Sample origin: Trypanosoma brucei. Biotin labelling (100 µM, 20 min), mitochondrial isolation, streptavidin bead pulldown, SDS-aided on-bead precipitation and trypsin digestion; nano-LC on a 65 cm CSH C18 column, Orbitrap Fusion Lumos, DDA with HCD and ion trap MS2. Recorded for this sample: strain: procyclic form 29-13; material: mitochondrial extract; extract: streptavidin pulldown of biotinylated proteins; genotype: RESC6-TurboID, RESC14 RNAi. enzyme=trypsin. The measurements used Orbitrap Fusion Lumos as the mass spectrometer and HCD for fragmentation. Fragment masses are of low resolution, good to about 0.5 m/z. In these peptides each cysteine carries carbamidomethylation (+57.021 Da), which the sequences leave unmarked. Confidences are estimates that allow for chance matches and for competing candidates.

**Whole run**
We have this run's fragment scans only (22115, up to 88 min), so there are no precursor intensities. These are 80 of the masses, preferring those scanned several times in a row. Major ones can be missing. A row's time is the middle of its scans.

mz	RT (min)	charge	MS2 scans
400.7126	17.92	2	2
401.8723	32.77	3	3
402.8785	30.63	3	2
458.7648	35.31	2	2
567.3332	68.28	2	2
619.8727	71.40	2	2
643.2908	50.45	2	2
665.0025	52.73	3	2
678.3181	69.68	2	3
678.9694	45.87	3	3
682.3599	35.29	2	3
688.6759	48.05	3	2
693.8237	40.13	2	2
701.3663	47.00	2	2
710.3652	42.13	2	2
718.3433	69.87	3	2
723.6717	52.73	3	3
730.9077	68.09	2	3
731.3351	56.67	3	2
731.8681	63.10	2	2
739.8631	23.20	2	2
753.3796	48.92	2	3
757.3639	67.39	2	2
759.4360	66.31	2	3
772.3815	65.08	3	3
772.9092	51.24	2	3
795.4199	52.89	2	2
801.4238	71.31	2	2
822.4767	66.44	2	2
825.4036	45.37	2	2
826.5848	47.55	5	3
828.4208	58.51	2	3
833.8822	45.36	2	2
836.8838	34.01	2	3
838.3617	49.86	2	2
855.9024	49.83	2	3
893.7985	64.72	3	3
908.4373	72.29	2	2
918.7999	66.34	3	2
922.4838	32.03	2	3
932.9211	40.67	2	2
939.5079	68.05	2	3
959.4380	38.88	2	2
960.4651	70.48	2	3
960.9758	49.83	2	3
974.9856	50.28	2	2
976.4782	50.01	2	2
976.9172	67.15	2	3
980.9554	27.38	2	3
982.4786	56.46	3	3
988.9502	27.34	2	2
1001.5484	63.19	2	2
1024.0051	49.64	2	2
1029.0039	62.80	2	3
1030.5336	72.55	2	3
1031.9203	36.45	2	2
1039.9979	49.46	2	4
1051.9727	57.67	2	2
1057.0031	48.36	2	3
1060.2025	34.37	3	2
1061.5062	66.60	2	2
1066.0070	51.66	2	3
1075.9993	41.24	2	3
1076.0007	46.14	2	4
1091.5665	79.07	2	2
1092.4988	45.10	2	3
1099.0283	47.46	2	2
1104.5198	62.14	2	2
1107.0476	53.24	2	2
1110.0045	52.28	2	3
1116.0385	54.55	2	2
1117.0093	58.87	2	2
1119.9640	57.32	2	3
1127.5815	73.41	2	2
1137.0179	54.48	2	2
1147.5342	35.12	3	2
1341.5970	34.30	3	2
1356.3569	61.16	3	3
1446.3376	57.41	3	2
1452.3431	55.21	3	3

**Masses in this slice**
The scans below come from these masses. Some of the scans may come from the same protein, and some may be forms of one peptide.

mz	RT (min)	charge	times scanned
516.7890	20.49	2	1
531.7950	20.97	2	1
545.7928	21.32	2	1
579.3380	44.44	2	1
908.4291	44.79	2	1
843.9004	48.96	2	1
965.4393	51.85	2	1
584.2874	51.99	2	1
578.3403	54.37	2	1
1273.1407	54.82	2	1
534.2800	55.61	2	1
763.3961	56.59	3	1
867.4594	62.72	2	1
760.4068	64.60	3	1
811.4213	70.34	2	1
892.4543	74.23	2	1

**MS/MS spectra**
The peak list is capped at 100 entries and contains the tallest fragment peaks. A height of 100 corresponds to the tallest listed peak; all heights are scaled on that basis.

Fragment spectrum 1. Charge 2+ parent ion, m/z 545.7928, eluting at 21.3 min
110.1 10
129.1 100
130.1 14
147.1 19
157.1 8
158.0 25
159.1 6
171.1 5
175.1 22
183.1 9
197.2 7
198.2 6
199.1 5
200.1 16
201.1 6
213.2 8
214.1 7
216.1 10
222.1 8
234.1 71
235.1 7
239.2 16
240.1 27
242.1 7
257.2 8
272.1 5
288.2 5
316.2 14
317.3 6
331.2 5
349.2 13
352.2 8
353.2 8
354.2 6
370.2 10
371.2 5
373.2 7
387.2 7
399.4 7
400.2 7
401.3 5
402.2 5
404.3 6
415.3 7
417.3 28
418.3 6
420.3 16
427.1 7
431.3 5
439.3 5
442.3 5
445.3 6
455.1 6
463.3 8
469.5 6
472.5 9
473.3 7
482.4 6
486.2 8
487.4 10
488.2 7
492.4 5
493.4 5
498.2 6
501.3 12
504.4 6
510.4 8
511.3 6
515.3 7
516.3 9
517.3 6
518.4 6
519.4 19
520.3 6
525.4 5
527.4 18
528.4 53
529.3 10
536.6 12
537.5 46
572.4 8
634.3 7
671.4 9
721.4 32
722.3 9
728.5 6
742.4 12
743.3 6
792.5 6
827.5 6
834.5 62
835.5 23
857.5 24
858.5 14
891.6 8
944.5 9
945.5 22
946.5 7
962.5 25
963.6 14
Annotation:
129.1  y1-H2O
147.1  y1
216.1  y2-H2O
234.1  y2
239.2  b2-H2O
240.1  b2-NH3
257.2  b2
331.2  y3-H2O
349.2  y3
353.2  b3-NH3
370.2  b3
420.3  y4
439.3  b4-H2O
501.3  y5-H2O
519.4  y5
520.3  y5 13C
572.4  b5
634.3  y6
671.4  b6
721.4  y7
722.3  y7 13C
742.4  b7
743.3  b7 13C
834.5  y8
835.5  y8 13C
857.5  b8
858.5  b8 13C
944.5  b9
945.5  y9-NH3
946.5  y9-NH3 13C
962.5  y9
963.6  y9 13C
Leading candidate: KQLSDVADSK
Confidence: 99%
From: IF rod domain-containing protein (Tb11.52.0008, Q382P4)

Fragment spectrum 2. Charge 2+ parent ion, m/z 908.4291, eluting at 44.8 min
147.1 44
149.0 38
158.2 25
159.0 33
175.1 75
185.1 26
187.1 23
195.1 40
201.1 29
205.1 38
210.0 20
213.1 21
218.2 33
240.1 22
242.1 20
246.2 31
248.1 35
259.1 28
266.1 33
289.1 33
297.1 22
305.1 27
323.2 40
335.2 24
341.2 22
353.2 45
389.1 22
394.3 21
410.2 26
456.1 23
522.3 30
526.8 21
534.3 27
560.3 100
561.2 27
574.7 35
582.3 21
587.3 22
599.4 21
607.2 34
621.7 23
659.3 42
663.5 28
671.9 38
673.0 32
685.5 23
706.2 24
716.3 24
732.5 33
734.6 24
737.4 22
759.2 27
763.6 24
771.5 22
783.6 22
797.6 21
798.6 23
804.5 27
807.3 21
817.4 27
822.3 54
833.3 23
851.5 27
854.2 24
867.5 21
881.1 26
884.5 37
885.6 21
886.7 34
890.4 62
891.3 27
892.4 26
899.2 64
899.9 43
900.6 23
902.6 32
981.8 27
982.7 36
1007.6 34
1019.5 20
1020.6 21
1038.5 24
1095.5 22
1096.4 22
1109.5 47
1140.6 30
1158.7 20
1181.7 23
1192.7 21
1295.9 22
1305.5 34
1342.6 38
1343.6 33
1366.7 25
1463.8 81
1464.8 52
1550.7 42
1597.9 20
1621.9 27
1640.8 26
Annotation:
158.2  y1-NH3
175.1  y1
195.1  b2
248.1  b3-H2O
266.1  b3
335.2  b4-H2O
341.2  y3-H2O
353.2  b4
522.3  y4
732.5  y14(2+)
817.4  b10-H2O
899.2  prec-H2O(2+)
1019.5  b12
1038.5  y9
1109.5  y10
1366.7  y13
1463.8  y14
1464.8  y14 13C
1550.7  y15
1621.9  y16
Leading candidate: HGASPGEAAGALCDYALR
Confidence: 99%
From: Protein phosphatase 2C, putative (Tb10.70.1410, Q38B45)

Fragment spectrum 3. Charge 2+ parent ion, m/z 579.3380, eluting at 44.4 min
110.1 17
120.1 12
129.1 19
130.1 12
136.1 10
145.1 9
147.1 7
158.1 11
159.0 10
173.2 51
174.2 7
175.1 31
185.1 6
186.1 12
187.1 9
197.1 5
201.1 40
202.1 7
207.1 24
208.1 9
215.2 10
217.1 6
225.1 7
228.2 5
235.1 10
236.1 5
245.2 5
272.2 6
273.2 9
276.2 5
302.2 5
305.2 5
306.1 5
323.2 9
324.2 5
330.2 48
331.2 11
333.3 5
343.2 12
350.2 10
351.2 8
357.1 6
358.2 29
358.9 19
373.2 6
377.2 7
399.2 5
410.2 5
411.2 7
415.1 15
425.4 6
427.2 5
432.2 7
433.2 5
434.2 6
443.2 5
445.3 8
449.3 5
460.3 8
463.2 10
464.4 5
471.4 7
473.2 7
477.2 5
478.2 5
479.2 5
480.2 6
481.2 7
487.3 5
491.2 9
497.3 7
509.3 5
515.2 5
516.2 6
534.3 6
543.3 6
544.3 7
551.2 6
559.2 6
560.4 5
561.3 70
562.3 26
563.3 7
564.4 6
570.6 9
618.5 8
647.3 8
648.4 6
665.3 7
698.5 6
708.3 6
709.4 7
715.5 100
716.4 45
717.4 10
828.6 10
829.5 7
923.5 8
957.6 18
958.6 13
Annotation:
120.1  immonium F
158.1  y1-NH3
173.2  a2
175.1  y1
201.1  b2
228.2  y2-H2O
302.2  a3
330.2  b3
343.2  y3
358.2  y6(2+)
415.1  y7(2+)
443.2  b4
471.4  y4
570.6  prec-H2O(2+)
618.5  y5
698.5  y6-NH3
715.5  y6
716.4  y6 13C
828.6  y7
829.5  y7 13C
957.6  y8
958.6  y8 13C
Leading candidate: SIEIPFKPAR
Confidence: 99%
From: Aconitate hydratase (Tb10.61.2880, Q388J9)

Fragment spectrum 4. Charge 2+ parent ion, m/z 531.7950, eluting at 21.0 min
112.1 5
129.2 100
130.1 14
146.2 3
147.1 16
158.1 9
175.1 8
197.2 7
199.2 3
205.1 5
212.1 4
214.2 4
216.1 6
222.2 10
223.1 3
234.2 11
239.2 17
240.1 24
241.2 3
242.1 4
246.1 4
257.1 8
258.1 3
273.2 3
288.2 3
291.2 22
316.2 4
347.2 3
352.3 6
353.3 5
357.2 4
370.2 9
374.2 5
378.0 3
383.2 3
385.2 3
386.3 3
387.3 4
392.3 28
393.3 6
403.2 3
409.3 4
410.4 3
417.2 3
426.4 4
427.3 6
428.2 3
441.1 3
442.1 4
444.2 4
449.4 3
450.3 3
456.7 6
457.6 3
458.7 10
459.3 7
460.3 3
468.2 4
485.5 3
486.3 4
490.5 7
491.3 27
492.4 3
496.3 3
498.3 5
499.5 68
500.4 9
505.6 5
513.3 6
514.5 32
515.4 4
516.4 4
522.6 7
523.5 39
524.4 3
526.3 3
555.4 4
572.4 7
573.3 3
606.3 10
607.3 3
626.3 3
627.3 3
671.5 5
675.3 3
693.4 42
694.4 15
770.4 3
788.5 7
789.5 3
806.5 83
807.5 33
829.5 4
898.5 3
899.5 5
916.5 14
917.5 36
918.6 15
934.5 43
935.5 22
Annotation:
129.2  y1-H2O
147.1  y1
216.1  y2-H2O
234.2  y2
239.2  b2-H2O
240.1  b2-NH3
257.1  b2
273.2  y3-H2O
291.2  y3
352.3  b3-H2O
370.2  b3
374.2  y4-H2O
392.3  y4
393.3  y4 13C
491.3  y5
492.4  y5 13C
555.4  b5-NH3
572.4  b5
573.3  b5 13C
606.3  y6
607.3  y6 13C
671.5  b6
675.3  y7-H2O
693.4  y7
694.4  y7 13C
788.5  y8-H2O
806.5  y8
807.5  y8 13C
829.5  b8
898.5  b9-H2O
899.5  b9-NH3
916.5  b9
917.5  y9-NH3
918.6  y9-NH3 13C
934.5  y9
935.5  y9 13C
Leading candidate: KQLSDVTGSK
Confidence: 99%
From: IF rod domain-containing protein (Tb11.52.0008, Q382P4)

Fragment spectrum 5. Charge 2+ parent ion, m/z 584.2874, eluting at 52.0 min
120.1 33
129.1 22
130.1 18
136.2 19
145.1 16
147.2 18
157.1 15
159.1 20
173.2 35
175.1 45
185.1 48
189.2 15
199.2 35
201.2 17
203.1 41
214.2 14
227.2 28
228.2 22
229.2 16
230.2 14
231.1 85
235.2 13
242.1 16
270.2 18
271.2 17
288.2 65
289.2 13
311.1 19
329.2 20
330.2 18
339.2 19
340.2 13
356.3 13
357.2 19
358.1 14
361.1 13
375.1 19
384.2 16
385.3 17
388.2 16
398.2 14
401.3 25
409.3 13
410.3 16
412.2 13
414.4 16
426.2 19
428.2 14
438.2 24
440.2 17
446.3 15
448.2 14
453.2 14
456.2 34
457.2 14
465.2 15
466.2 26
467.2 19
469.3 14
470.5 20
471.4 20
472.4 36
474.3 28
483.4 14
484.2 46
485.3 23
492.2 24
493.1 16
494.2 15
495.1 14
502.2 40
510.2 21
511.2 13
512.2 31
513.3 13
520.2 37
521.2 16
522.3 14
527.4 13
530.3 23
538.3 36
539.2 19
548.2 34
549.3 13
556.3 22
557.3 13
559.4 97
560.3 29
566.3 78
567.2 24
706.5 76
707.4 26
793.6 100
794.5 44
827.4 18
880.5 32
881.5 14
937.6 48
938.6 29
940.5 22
Annotation:
120.1  immonium F
157.1  y1-H2O
175.1  y1
203.1  a2
231.1  b2
270.2  b3-H2O
288.2  y2
357.2  b4-H2O
375.1  b4
401.3  y3
472.4  y4
559.4  y5
560.3  y5 13C
706.5  y6
707.4  y6 13C
793.6  y7
794.5  y7 13C
880.5  y8
881.5  y8 13C
937.6  y9
938.6  y9 13C
Leading candidate: DDGSSFSAILR
Confidence: 99%
From: Aconitate hydratase (Tb10.61.2880, Q388J9)

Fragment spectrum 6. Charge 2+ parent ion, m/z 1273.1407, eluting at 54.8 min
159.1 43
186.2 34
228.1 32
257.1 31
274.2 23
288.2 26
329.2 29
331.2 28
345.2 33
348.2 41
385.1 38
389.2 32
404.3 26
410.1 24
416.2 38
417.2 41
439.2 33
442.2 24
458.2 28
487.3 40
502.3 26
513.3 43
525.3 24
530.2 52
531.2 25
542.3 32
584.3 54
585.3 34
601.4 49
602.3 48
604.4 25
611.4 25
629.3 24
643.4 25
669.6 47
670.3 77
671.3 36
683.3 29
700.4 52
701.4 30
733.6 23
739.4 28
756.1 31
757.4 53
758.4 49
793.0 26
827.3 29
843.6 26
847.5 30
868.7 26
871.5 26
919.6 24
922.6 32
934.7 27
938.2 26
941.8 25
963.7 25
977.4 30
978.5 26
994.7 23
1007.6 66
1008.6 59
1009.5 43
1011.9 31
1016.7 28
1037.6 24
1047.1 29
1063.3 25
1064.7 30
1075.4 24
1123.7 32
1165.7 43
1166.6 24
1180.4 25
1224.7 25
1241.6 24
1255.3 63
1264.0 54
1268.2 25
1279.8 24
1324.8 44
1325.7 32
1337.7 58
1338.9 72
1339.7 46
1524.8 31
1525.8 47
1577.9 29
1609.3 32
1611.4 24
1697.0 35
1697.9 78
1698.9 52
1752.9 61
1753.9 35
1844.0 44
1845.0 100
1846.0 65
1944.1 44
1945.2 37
Annotation:
186.2  b2
257.1  b3
331.2  y3
389.2  a4
417.2  b4
502.3  y5 or a5
513.3  b5-NH3
530.2  b5
584.3  b6-NH3
601.4  b6
670.3  y7
671.3  y7 13C
683.3  b7-NH3
700.4  b7
701.4  b7 13C
739.4  y8-H2O
757.4  y8
847.5  b8
922.6  y18(2+)
1007.6  y10
1324.8  y13
1325.7  y13 13C
1524.8  y15
1697.0  y17
1844.0  y18
Leading candidate: NAACLAVFGDSITTDHISPAGNIAK as its M+2 isotope
Confidence: 75%
Other contenders: NAACLAVFGDSITTDHISPAGN[Deamidated]IAK as its M+1 isotope 20%
From: Aconitate hydratase (Tb10.61.2880, Q388J9)

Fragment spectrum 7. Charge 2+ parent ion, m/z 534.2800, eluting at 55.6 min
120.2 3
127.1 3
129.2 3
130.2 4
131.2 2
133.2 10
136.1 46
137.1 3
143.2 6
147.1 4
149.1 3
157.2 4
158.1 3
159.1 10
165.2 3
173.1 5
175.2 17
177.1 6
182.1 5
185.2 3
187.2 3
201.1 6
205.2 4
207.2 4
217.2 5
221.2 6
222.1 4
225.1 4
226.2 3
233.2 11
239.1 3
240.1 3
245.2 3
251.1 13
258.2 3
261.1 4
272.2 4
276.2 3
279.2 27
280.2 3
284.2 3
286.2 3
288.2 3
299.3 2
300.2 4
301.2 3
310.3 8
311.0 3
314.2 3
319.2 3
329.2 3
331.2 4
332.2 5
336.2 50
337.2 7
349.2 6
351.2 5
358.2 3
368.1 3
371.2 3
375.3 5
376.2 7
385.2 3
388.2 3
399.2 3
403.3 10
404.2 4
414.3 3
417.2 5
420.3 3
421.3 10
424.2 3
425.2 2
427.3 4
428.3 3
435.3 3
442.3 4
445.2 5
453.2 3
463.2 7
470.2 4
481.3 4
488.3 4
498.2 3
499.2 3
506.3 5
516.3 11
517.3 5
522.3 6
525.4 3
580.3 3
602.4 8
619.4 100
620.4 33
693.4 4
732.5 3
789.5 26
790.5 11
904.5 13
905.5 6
Annotation:
120.2  immonium F
157.2  y1-H2O
175.2  y1
251.1  a2
261.1  b2-H2O
279.2  b2
288.2  y2
336.2  b3
375.3  y3
421.3  a4
522.3  y4
602.4  y5-NH3
619.4  y5
620.4  y5 13C
693.4  b6
732.5  y6
789.5  y7
790.5  y7 13C
904.5  y8
905.5  y8 13C
Leading candidate: YDGLPFSIR
Confidence: 99%
From: Aconitate hydratase (Tb10.61.2880, Q388J9)

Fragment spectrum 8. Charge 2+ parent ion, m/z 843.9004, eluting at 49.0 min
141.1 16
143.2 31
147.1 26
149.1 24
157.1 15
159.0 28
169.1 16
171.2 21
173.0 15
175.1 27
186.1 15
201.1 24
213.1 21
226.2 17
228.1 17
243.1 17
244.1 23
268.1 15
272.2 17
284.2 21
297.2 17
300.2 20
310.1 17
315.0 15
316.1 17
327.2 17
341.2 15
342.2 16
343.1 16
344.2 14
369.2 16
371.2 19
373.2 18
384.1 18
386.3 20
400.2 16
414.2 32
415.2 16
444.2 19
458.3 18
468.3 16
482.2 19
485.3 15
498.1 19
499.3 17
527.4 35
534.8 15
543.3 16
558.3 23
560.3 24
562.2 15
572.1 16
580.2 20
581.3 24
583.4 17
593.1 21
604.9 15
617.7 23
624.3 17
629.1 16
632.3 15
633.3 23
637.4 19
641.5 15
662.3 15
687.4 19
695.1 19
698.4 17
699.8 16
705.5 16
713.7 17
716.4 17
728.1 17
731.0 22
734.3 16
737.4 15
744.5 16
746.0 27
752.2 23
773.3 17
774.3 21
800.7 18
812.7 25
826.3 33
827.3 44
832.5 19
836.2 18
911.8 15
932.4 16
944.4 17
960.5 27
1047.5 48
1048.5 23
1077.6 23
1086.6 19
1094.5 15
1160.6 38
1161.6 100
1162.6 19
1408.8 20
Annotation:
143.2  a2
147.1  y1
159.0  immonium W
171.2  b2
272.2  a3
284.2  y2
300.2  b3
386.3  a4
414.2  b4
444.2  y3
527.4  b5
558.3  y4
637.4  y10(2+)
687.4  y5
774.3  y6
960.5  y7
1047.5  y8
1048.5  y8 13C
1160.6  y9
Leading candidate: AVENILSWSENCHK
Confidence: 99%
From: Aconitate hydratase (Tb10.61.2880, Q388J9)

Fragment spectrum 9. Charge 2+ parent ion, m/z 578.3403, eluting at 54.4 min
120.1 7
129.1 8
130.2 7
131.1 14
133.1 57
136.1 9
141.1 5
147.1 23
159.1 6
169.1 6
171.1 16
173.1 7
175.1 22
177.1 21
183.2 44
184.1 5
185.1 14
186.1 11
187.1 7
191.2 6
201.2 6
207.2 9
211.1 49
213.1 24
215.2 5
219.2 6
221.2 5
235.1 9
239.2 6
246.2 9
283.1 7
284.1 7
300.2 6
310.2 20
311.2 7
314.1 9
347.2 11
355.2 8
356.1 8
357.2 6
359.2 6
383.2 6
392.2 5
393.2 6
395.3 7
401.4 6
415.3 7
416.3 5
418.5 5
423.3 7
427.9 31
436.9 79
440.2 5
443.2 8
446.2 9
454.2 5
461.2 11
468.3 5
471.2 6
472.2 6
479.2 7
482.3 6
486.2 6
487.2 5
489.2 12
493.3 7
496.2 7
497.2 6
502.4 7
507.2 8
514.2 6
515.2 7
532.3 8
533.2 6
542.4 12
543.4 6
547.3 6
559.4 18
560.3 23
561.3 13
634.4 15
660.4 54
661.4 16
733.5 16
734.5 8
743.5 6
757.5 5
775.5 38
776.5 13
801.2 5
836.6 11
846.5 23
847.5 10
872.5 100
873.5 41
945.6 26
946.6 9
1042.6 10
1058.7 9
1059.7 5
Annotation:
171.1  b2
175.1  y1
401.4  y3
427.9  y8-H2O(2+)
436.9  y8(2+)
468.3  a5
493.3  y9(2+)
502.4  y4
542.4  y5-NH3
543.4  y5-NH3 13C
559.4  y5
660.4  y6
661.4  y6 13C
757.5  y7-H2O
775.5  y7
776.5  y7 13C
872.5  y8
873.5  y8 13C
1042.6  y10
Leading candidate: LGLPDTGTLLR
Confidence: 99%
From: REH2 DRSM domain-containing protein (Tb11.0320, Q4FKH6)

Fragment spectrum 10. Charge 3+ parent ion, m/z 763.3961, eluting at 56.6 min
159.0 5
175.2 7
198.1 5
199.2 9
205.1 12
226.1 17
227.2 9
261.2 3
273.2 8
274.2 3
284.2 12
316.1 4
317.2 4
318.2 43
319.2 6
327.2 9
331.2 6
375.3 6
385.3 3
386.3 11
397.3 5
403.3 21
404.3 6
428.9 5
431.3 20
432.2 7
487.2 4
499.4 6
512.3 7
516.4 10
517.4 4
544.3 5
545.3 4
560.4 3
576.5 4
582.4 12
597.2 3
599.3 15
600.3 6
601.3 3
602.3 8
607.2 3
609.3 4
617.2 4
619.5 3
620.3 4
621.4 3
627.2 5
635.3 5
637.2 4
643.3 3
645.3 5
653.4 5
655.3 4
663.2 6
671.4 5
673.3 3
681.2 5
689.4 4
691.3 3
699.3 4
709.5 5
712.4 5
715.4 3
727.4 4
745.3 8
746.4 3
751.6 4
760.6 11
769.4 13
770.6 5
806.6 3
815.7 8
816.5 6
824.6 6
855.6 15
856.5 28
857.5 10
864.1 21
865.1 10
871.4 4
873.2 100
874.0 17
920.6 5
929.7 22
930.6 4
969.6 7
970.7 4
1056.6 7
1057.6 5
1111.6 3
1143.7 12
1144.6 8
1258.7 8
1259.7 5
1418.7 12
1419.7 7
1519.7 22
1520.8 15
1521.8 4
Annotation:
175.2  y1
205.1  b2
318.2  b3
375.3  y3
403.3  a4
431.3  b4
432.2  b4 13C
512.3  y4
516.4  a5
544.3  b5
582.4  y16(3+) or y5-NH3
599.3  y5
600.3  y5 13C
712.4  y6
760.6  b14(2+) or y14(2+)
769.4  y7 or b7
824.6  y15(2+)
856.5  y8
857.5  y8 13C
864.1  y16-H2O(2+)
873.2  y16(2+)
929.7  y17(2+)
969.6  y9
970.7  y9 13C
1056.6  y10
1143.7  y11
1144.6  y11 13C
1258.7  y12
1259.7  y12 13C
1418.7  y13
1419.7  y13 13C
1519.7  y14 or b14
Leading candidate: FGLILPQTCDSSISGLSHTVR
Confidence: 99%
From: REH2 DRSM domain-containing protein (Tb11.0320, Q4FKH6)

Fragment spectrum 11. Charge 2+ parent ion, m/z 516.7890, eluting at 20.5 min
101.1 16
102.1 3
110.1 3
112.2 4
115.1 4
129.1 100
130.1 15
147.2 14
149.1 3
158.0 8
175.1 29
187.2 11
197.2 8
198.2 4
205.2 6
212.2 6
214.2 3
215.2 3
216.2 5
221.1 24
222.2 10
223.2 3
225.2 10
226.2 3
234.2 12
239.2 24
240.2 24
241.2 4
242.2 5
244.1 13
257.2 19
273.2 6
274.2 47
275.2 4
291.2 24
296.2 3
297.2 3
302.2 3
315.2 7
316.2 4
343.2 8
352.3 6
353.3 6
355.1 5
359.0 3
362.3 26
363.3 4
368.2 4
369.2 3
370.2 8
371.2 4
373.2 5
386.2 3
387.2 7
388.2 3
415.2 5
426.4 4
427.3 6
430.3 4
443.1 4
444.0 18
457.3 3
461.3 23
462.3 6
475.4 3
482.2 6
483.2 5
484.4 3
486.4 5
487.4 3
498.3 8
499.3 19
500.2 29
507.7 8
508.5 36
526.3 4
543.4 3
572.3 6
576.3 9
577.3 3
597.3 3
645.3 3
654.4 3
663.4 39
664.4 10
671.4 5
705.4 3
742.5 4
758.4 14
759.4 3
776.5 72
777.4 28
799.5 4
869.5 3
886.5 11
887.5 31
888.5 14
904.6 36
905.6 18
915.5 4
Annotation:
101.1  a1
129.1  y1-H2O
147.2  y1
216.2  y2-H2O
234.2  y2
239.2  b2-H2O
257.2  b2
273.2  y3-H2O
274.2  y3-NH3
291.2  y3
352.3  b3-H2O
353.3  b3-NH3
362.3  y4
363.3  y4 13C
370.2  b3
444.0  b9(2+) or y9-H2O(2+)
457.3  b4
461.3  y5
462.3  y5 13C
507.7  prec-H2O(2+)
572.3  b5
576.3  y6
577.3  y6 13C
654.4  b6-NH3
663.4  y7
664.4  y7 13C
671.4  b6
742.5  b7
758.4  y8-H2O
776.5  y8
777.4  y8 13C
799.5  b8
869.5  b9-NH3
886.5  b9
887.5  y9-NH3
888.5  y9-NH3 13C
904.6  y9
905.6  y9 13C
Leading candidate: KQLSDVAGSK
Confidence: 99%
From: IF rod domain-containing protein (Tb11.52.0008, Q382P4)

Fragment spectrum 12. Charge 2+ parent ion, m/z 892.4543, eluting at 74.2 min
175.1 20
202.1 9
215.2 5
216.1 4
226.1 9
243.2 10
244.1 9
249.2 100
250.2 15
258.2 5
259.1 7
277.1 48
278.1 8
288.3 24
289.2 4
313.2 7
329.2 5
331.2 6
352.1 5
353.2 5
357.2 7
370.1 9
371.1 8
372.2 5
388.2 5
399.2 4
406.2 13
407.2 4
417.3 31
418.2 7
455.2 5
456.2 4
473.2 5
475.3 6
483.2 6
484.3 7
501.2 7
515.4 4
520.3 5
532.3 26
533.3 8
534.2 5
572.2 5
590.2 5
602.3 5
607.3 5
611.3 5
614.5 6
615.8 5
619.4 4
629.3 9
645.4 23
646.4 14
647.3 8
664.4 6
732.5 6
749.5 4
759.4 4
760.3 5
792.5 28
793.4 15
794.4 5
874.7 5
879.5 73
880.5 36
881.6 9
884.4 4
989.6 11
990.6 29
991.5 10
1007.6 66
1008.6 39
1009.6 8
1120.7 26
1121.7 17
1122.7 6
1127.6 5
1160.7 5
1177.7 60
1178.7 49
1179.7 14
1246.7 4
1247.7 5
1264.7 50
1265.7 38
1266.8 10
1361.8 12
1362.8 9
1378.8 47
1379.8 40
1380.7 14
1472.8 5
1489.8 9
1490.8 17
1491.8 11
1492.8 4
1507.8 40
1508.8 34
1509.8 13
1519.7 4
Annotation:
175.1  y1
249.2  a2
277.1  b2
288.3  y2
388.2  b3-H2O
399.2  y3-H2O
406.2  b3
407.2  b3 13C
417.3  y3
418.2  y3 13C
515.4  y4-NH3
520.3  b4
532.3  y4
533.3  y4 13C
590.2  b5-NH3
607.3  b5
645.4  y5
664.4  b6
749.5  a7
759.4  b7-H2O
760.3  b7-NH3
792.5  y6
793.4  y6 13C
879.5  y7
880.5  y7 13C
989.6  y8-H2O
990.6  y8-NH3
991.5  y8-NH3 13C
1007.6  y8
1008.6  y8 13C
1120.7  y9
1121.7  y9 13C
1160.7  y10-NH3
1177.7  y10
1178.7  y10 13C
1246.7  y11-H2O
1247.7  y11-NH3
1264.7  y11
1265.7  y11 13C
1361.8  y12-NH3
1362.8  y12-NH3 13C
1378.8  y12
1379.8  y12 13C
1489.8  y13-H2O
1490.8  y13-NH3
1491.8  y13-NH3 13C
1507.8  y13
1508.8  y13 13C
Leading candidate: YLENSGLQSFLDELR
Confidence: 90%
From: Aconitate hydratase (Tb10.61.2880, Q388J9)

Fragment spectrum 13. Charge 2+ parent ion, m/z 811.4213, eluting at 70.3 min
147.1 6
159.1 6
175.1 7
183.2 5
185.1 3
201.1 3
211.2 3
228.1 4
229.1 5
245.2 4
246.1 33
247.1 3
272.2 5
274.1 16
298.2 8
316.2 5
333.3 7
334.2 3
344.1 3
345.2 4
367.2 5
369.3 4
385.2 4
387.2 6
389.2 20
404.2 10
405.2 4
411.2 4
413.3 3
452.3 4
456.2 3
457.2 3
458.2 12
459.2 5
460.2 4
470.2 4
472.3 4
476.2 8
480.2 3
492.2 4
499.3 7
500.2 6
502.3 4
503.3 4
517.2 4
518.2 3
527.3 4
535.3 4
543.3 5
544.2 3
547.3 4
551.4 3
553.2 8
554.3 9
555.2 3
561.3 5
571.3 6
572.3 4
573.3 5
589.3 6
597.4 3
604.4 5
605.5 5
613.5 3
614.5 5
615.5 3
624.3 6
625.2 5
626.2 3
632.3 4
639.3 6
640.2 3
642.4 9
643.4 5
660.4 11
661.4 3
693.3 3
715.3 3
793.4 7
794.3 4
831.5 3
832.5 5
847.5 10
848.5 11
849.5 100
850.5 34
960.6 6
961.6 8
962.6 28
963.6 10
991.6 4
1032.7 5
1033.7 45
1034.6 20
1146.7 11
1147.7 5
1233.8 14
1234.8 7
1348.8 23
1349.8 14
Annotation:
246.1  a2
274.1  b2
389.2  b3
458.2  b4-H2O
459.2  b4-H2O 13C
476.2  b4
492.2  y4
561.3  a5
571.3  b5-H2O
589.3  b5
632.3  a6
642.4  b6-H2O
660.4  b6
661.4  b6 13C
831.5  y7-H2O
832.5  y7-NH3
849.5  y7
850.5  y7 13C
962.6  y8
963.6  y8 13C
1033.7  y9
1034.6  y9 13C
1146.7  y10
1147.7  y10 13C
1233.8  y11
1234.8  y11 13C
1348.8  y12
1349.8  y12 13C
Leading candidate: CLDSLAIPLFTSER
Confidence: 99%
From: REH2 DRSM domain-containing protein (Tb11.0320, Q4FKH6)

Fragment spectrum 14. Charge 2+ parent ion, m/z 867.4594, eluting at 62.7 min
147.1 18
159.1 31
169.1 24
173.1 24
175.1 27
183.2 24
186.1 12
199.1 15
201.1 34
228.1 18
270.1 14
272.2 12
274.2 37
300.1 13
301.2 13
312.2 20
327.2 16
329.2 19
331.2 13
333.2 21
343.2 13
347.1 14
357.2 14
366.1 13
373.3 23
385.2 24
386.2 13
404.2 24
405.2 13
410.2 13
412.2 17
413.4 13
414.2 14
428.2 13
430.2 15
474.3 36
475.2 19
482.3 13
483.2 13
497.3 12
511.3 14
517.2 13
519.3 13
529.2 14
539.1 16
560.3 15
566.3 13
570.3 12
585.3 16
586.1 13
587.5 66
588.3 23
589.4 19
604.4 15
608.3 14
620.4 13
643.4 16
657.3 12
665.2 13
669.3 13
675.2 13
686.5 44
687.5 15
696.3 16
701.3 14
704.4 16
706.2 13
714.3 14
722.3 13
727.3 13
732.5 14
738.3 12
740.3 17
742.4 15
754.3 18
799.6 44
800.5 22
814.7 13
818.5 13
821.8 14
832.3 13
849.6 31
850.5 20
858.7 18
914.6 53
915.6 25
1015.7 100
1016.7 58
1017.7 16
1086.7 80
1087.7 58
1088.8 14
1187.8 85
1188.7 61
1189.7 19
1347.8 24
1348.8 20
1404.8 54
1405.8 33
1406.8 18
Annotation:
175.1  y1
183.2  b2-H2O
201.1  b2
274.2  y2
312.2  b3-H2O
373.3  y3
474.3  y4
519.3  a5
529.2  b5-H2O
587.5  y5
588.3  y5 13C
686.5  y6
687.5  y6 13C
701.3  b7-H2O
799.6  y7
800.5  y7 13C
858.7  prec-H2O(2+)
914.6  y8
915.6  y8 13C
1015.7  y9
1016.7  y9 13C
1086.7  y10
1087.7  y10 13C
1187.8  y11
1188.7  y11 13C
1347.8  y12
1348.8  y12 13C
1404.8  y13
1405.8  y13 13C
Leading candidate: LSEGCTATDLVLTVVR
Confidence: 99%
From: Aconitate hydratase (Tb10.61.2880, Q388J9)

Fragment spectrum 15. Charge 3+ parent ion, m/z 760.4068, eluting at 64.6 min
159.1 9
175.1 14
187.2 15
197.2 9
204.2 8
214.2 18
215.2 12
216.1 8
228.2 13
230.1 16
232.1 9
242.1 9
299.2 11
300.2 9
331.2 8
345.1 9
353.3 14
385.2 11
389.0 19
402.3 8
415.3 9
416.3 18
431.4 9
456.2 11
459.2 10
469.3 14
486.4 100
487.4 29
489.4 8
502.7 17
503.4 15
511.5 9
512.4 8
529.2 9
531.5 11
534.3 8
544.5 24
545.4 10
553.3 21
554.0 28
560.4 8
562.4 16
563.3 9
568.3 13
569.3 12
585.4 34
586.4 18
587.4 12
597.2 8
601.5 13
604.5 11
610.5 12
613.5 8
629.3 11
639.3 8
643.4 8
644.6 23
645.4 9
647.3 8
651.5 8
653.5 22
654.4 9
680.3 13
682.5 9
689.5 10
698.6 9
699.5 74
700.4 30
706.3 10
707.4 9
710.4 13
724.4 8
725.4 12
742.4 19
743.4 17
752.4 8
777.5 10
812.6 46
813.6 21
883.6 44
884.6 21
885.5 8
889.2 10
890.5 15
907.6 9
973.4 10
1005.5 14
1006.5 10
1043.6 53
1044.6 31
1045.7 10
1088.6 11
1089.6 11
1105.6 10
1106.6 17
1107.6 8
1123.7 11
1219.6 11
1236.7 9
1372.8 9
Annotation:
175.1  y1
214.2  a2
242.1  b2
385.2  b3-NH3
402.3  b3
456.2  b4-NH3
469.3  y4-NH3
486.4  y4
487.4  y4 13C
562.4  b10(2+)
568.3  b5-H2O or y5-NH3
585.4  y5
629.3  y11(2+)
682.5  y6-NH3
699.5  y6
700.4  y6 13C
706.3  b6-NH3
777.5  b7-NH3
812.6  y7
813.6  y7 13C
883.6  y8
884.6  y8 13C
890.5  b8-NH3
907.6  b8
1005.5  b9-NH3
1006.5  b9-NH3 13C
1043.6  y9
1044.6  y9 13C
1105.6  b10-H2O
1123.7  b10
1236.7  b11
1372.8  y12
Leading candidate: QLCALHAIDTLCALNVPITR
Confidence: 99%
From: REH2 DRSM domain-containing protein (Tb11.0320, Q4FKH6)

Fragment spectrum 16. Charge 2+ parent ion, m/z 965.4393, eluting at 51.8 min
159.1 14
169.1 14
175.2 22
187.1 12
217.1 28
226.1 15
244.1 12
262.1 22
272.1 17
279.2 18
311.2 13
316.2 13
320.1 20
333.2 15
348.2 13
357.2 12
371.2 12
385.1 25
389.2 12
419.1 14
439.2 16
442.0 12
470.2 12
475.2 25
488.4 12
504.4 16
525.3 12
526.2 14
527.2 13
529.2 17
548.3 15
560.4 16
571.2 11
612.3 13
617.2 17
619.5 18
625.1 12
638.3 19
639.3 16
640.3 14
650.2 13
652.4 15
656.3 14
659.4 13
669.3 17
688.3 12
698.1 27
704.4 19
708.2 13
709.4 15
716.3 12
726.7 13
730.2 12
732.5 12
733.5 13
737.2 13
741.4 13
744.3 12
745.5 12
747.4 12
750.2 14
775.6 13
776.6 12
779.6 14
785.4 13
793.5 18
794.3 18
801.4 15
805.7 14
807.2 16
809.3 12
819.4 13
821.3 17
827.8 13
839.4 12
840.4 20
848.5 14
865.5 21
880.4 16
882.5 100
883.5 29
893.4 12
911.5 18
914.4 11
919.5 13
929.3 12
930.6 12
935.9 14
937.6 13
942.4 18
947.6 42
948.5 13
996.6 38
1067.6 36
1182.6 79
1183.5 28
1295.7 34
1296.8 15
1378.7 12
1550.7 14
Annotation:
175.2  y1
217.1  b2
262.1  y2
316.2  b3
470.2  b5-H2O
475.2  y4
488.4  b5
617.2  b6-H2O
638.3  y5
779.6  y13(2+)
785.4  y6
865.5  y7-NH3
882.5  y7
883.5  y7 13C
996.6  y8
1067.6  y9
1182.6  y10
1183.5  y10 13C
1295.7  y11
1296.8  y11 13C
Leading candidate: SEVGDM[Oxidation]IDANPFYNVSR
Confidence: 99%
From: Protein phosphatase 2C, putative (Tb10.70.1410, Q38B45)

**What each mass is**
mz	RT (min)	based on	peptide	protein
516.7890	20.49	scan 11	KQLSDVAGSK	IF rod domain-containing protein (Q382P4)
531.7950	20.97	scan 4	KQLSDVTGSK	IF rod domain-containing protein (Q382P4)
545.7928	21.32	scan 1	KQLSDVADSK	IF rod domain-containing protein (Q382P4)
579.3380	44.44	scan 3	SIEIPFKPAR	Aconitate hydratase (Q388J9)
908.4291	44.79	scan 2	HGASPGEAAGALCDYALR	Protein phosphatase 2C, putative (Q38B45)
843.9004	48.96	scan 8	AVENILSWSENCHK	Aconitate hydratase (Q388J9)
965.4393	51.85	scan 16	SEVGDM[Oxidation]IDANPFYNVSR	Protein phosphatase 2C, putative (Q38B45)
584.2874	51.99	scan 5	DDGSSFSAILR	Aconitate hydratase (Q388J9)
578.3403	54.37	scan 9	LGLPDTGTLLR	REH2 DRSM domain-containing protein (Q4FKH6)
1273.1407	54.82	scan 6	NAACLAVFGDSITTDHISPAGNIAK as its M+2 isotope (uncertain)	Aconitate hydratase (Q388J9)
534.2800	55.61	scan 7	YDGLPFSIR	Aconitate hydratase (Q388J9)
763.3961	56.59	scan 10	FGLILPQTCDSSISGLSHTVR	REH2 DRSM domain-containing protein (Q4FKH6)
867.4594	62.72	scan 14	LSEGCTATDLVLTVVR	Aconitate hydratase (Q388J9)
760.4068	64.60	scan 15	QLCALHAIDTLCALNVPITR	REH2 DRSM domain-containing protein (Q4FKH6)
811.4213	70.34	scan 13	CLDSLAIPLFTSER	REH2 DRSM domain-containing protein (Q4FKH6)
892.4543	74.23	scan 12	YLENSGLQSFLDELR	Aconitate hydratase (Q388J9)

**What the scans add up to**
- Scans 1, 4 and 11: 3 peptides of IF rod domain-containing protein (Tb11.52.0008, Q382P4). These scans cover residues 698-707, 716-725 and 1079-1088 of its 1299 residues.
- Scans 2 and 16: 2 peptides of Protein phosphatase 2C, putative (Tb10.70.1410, Q38B45). These scans cover residues 340-356 and 424-441 of its 598 residues.
- Scans 3, 5, 6, 7, 8, 12 and 14: 7 peptides of Aconitate hydratase (Tb10.61.2880, Q388J9). These scans cover residues 44-52, 71-94, 263-278, 490-504, 667-691 and 859-869 of its 897 residues.
- Scans 9, 10, 13 and 15: 4 peptides of REH2 DRSM domain-containing protein (Tb11.0320, Q4FKH6). These scans cover residues 187-200, 648-667, 682-702 and 749-759 of its 933 residues.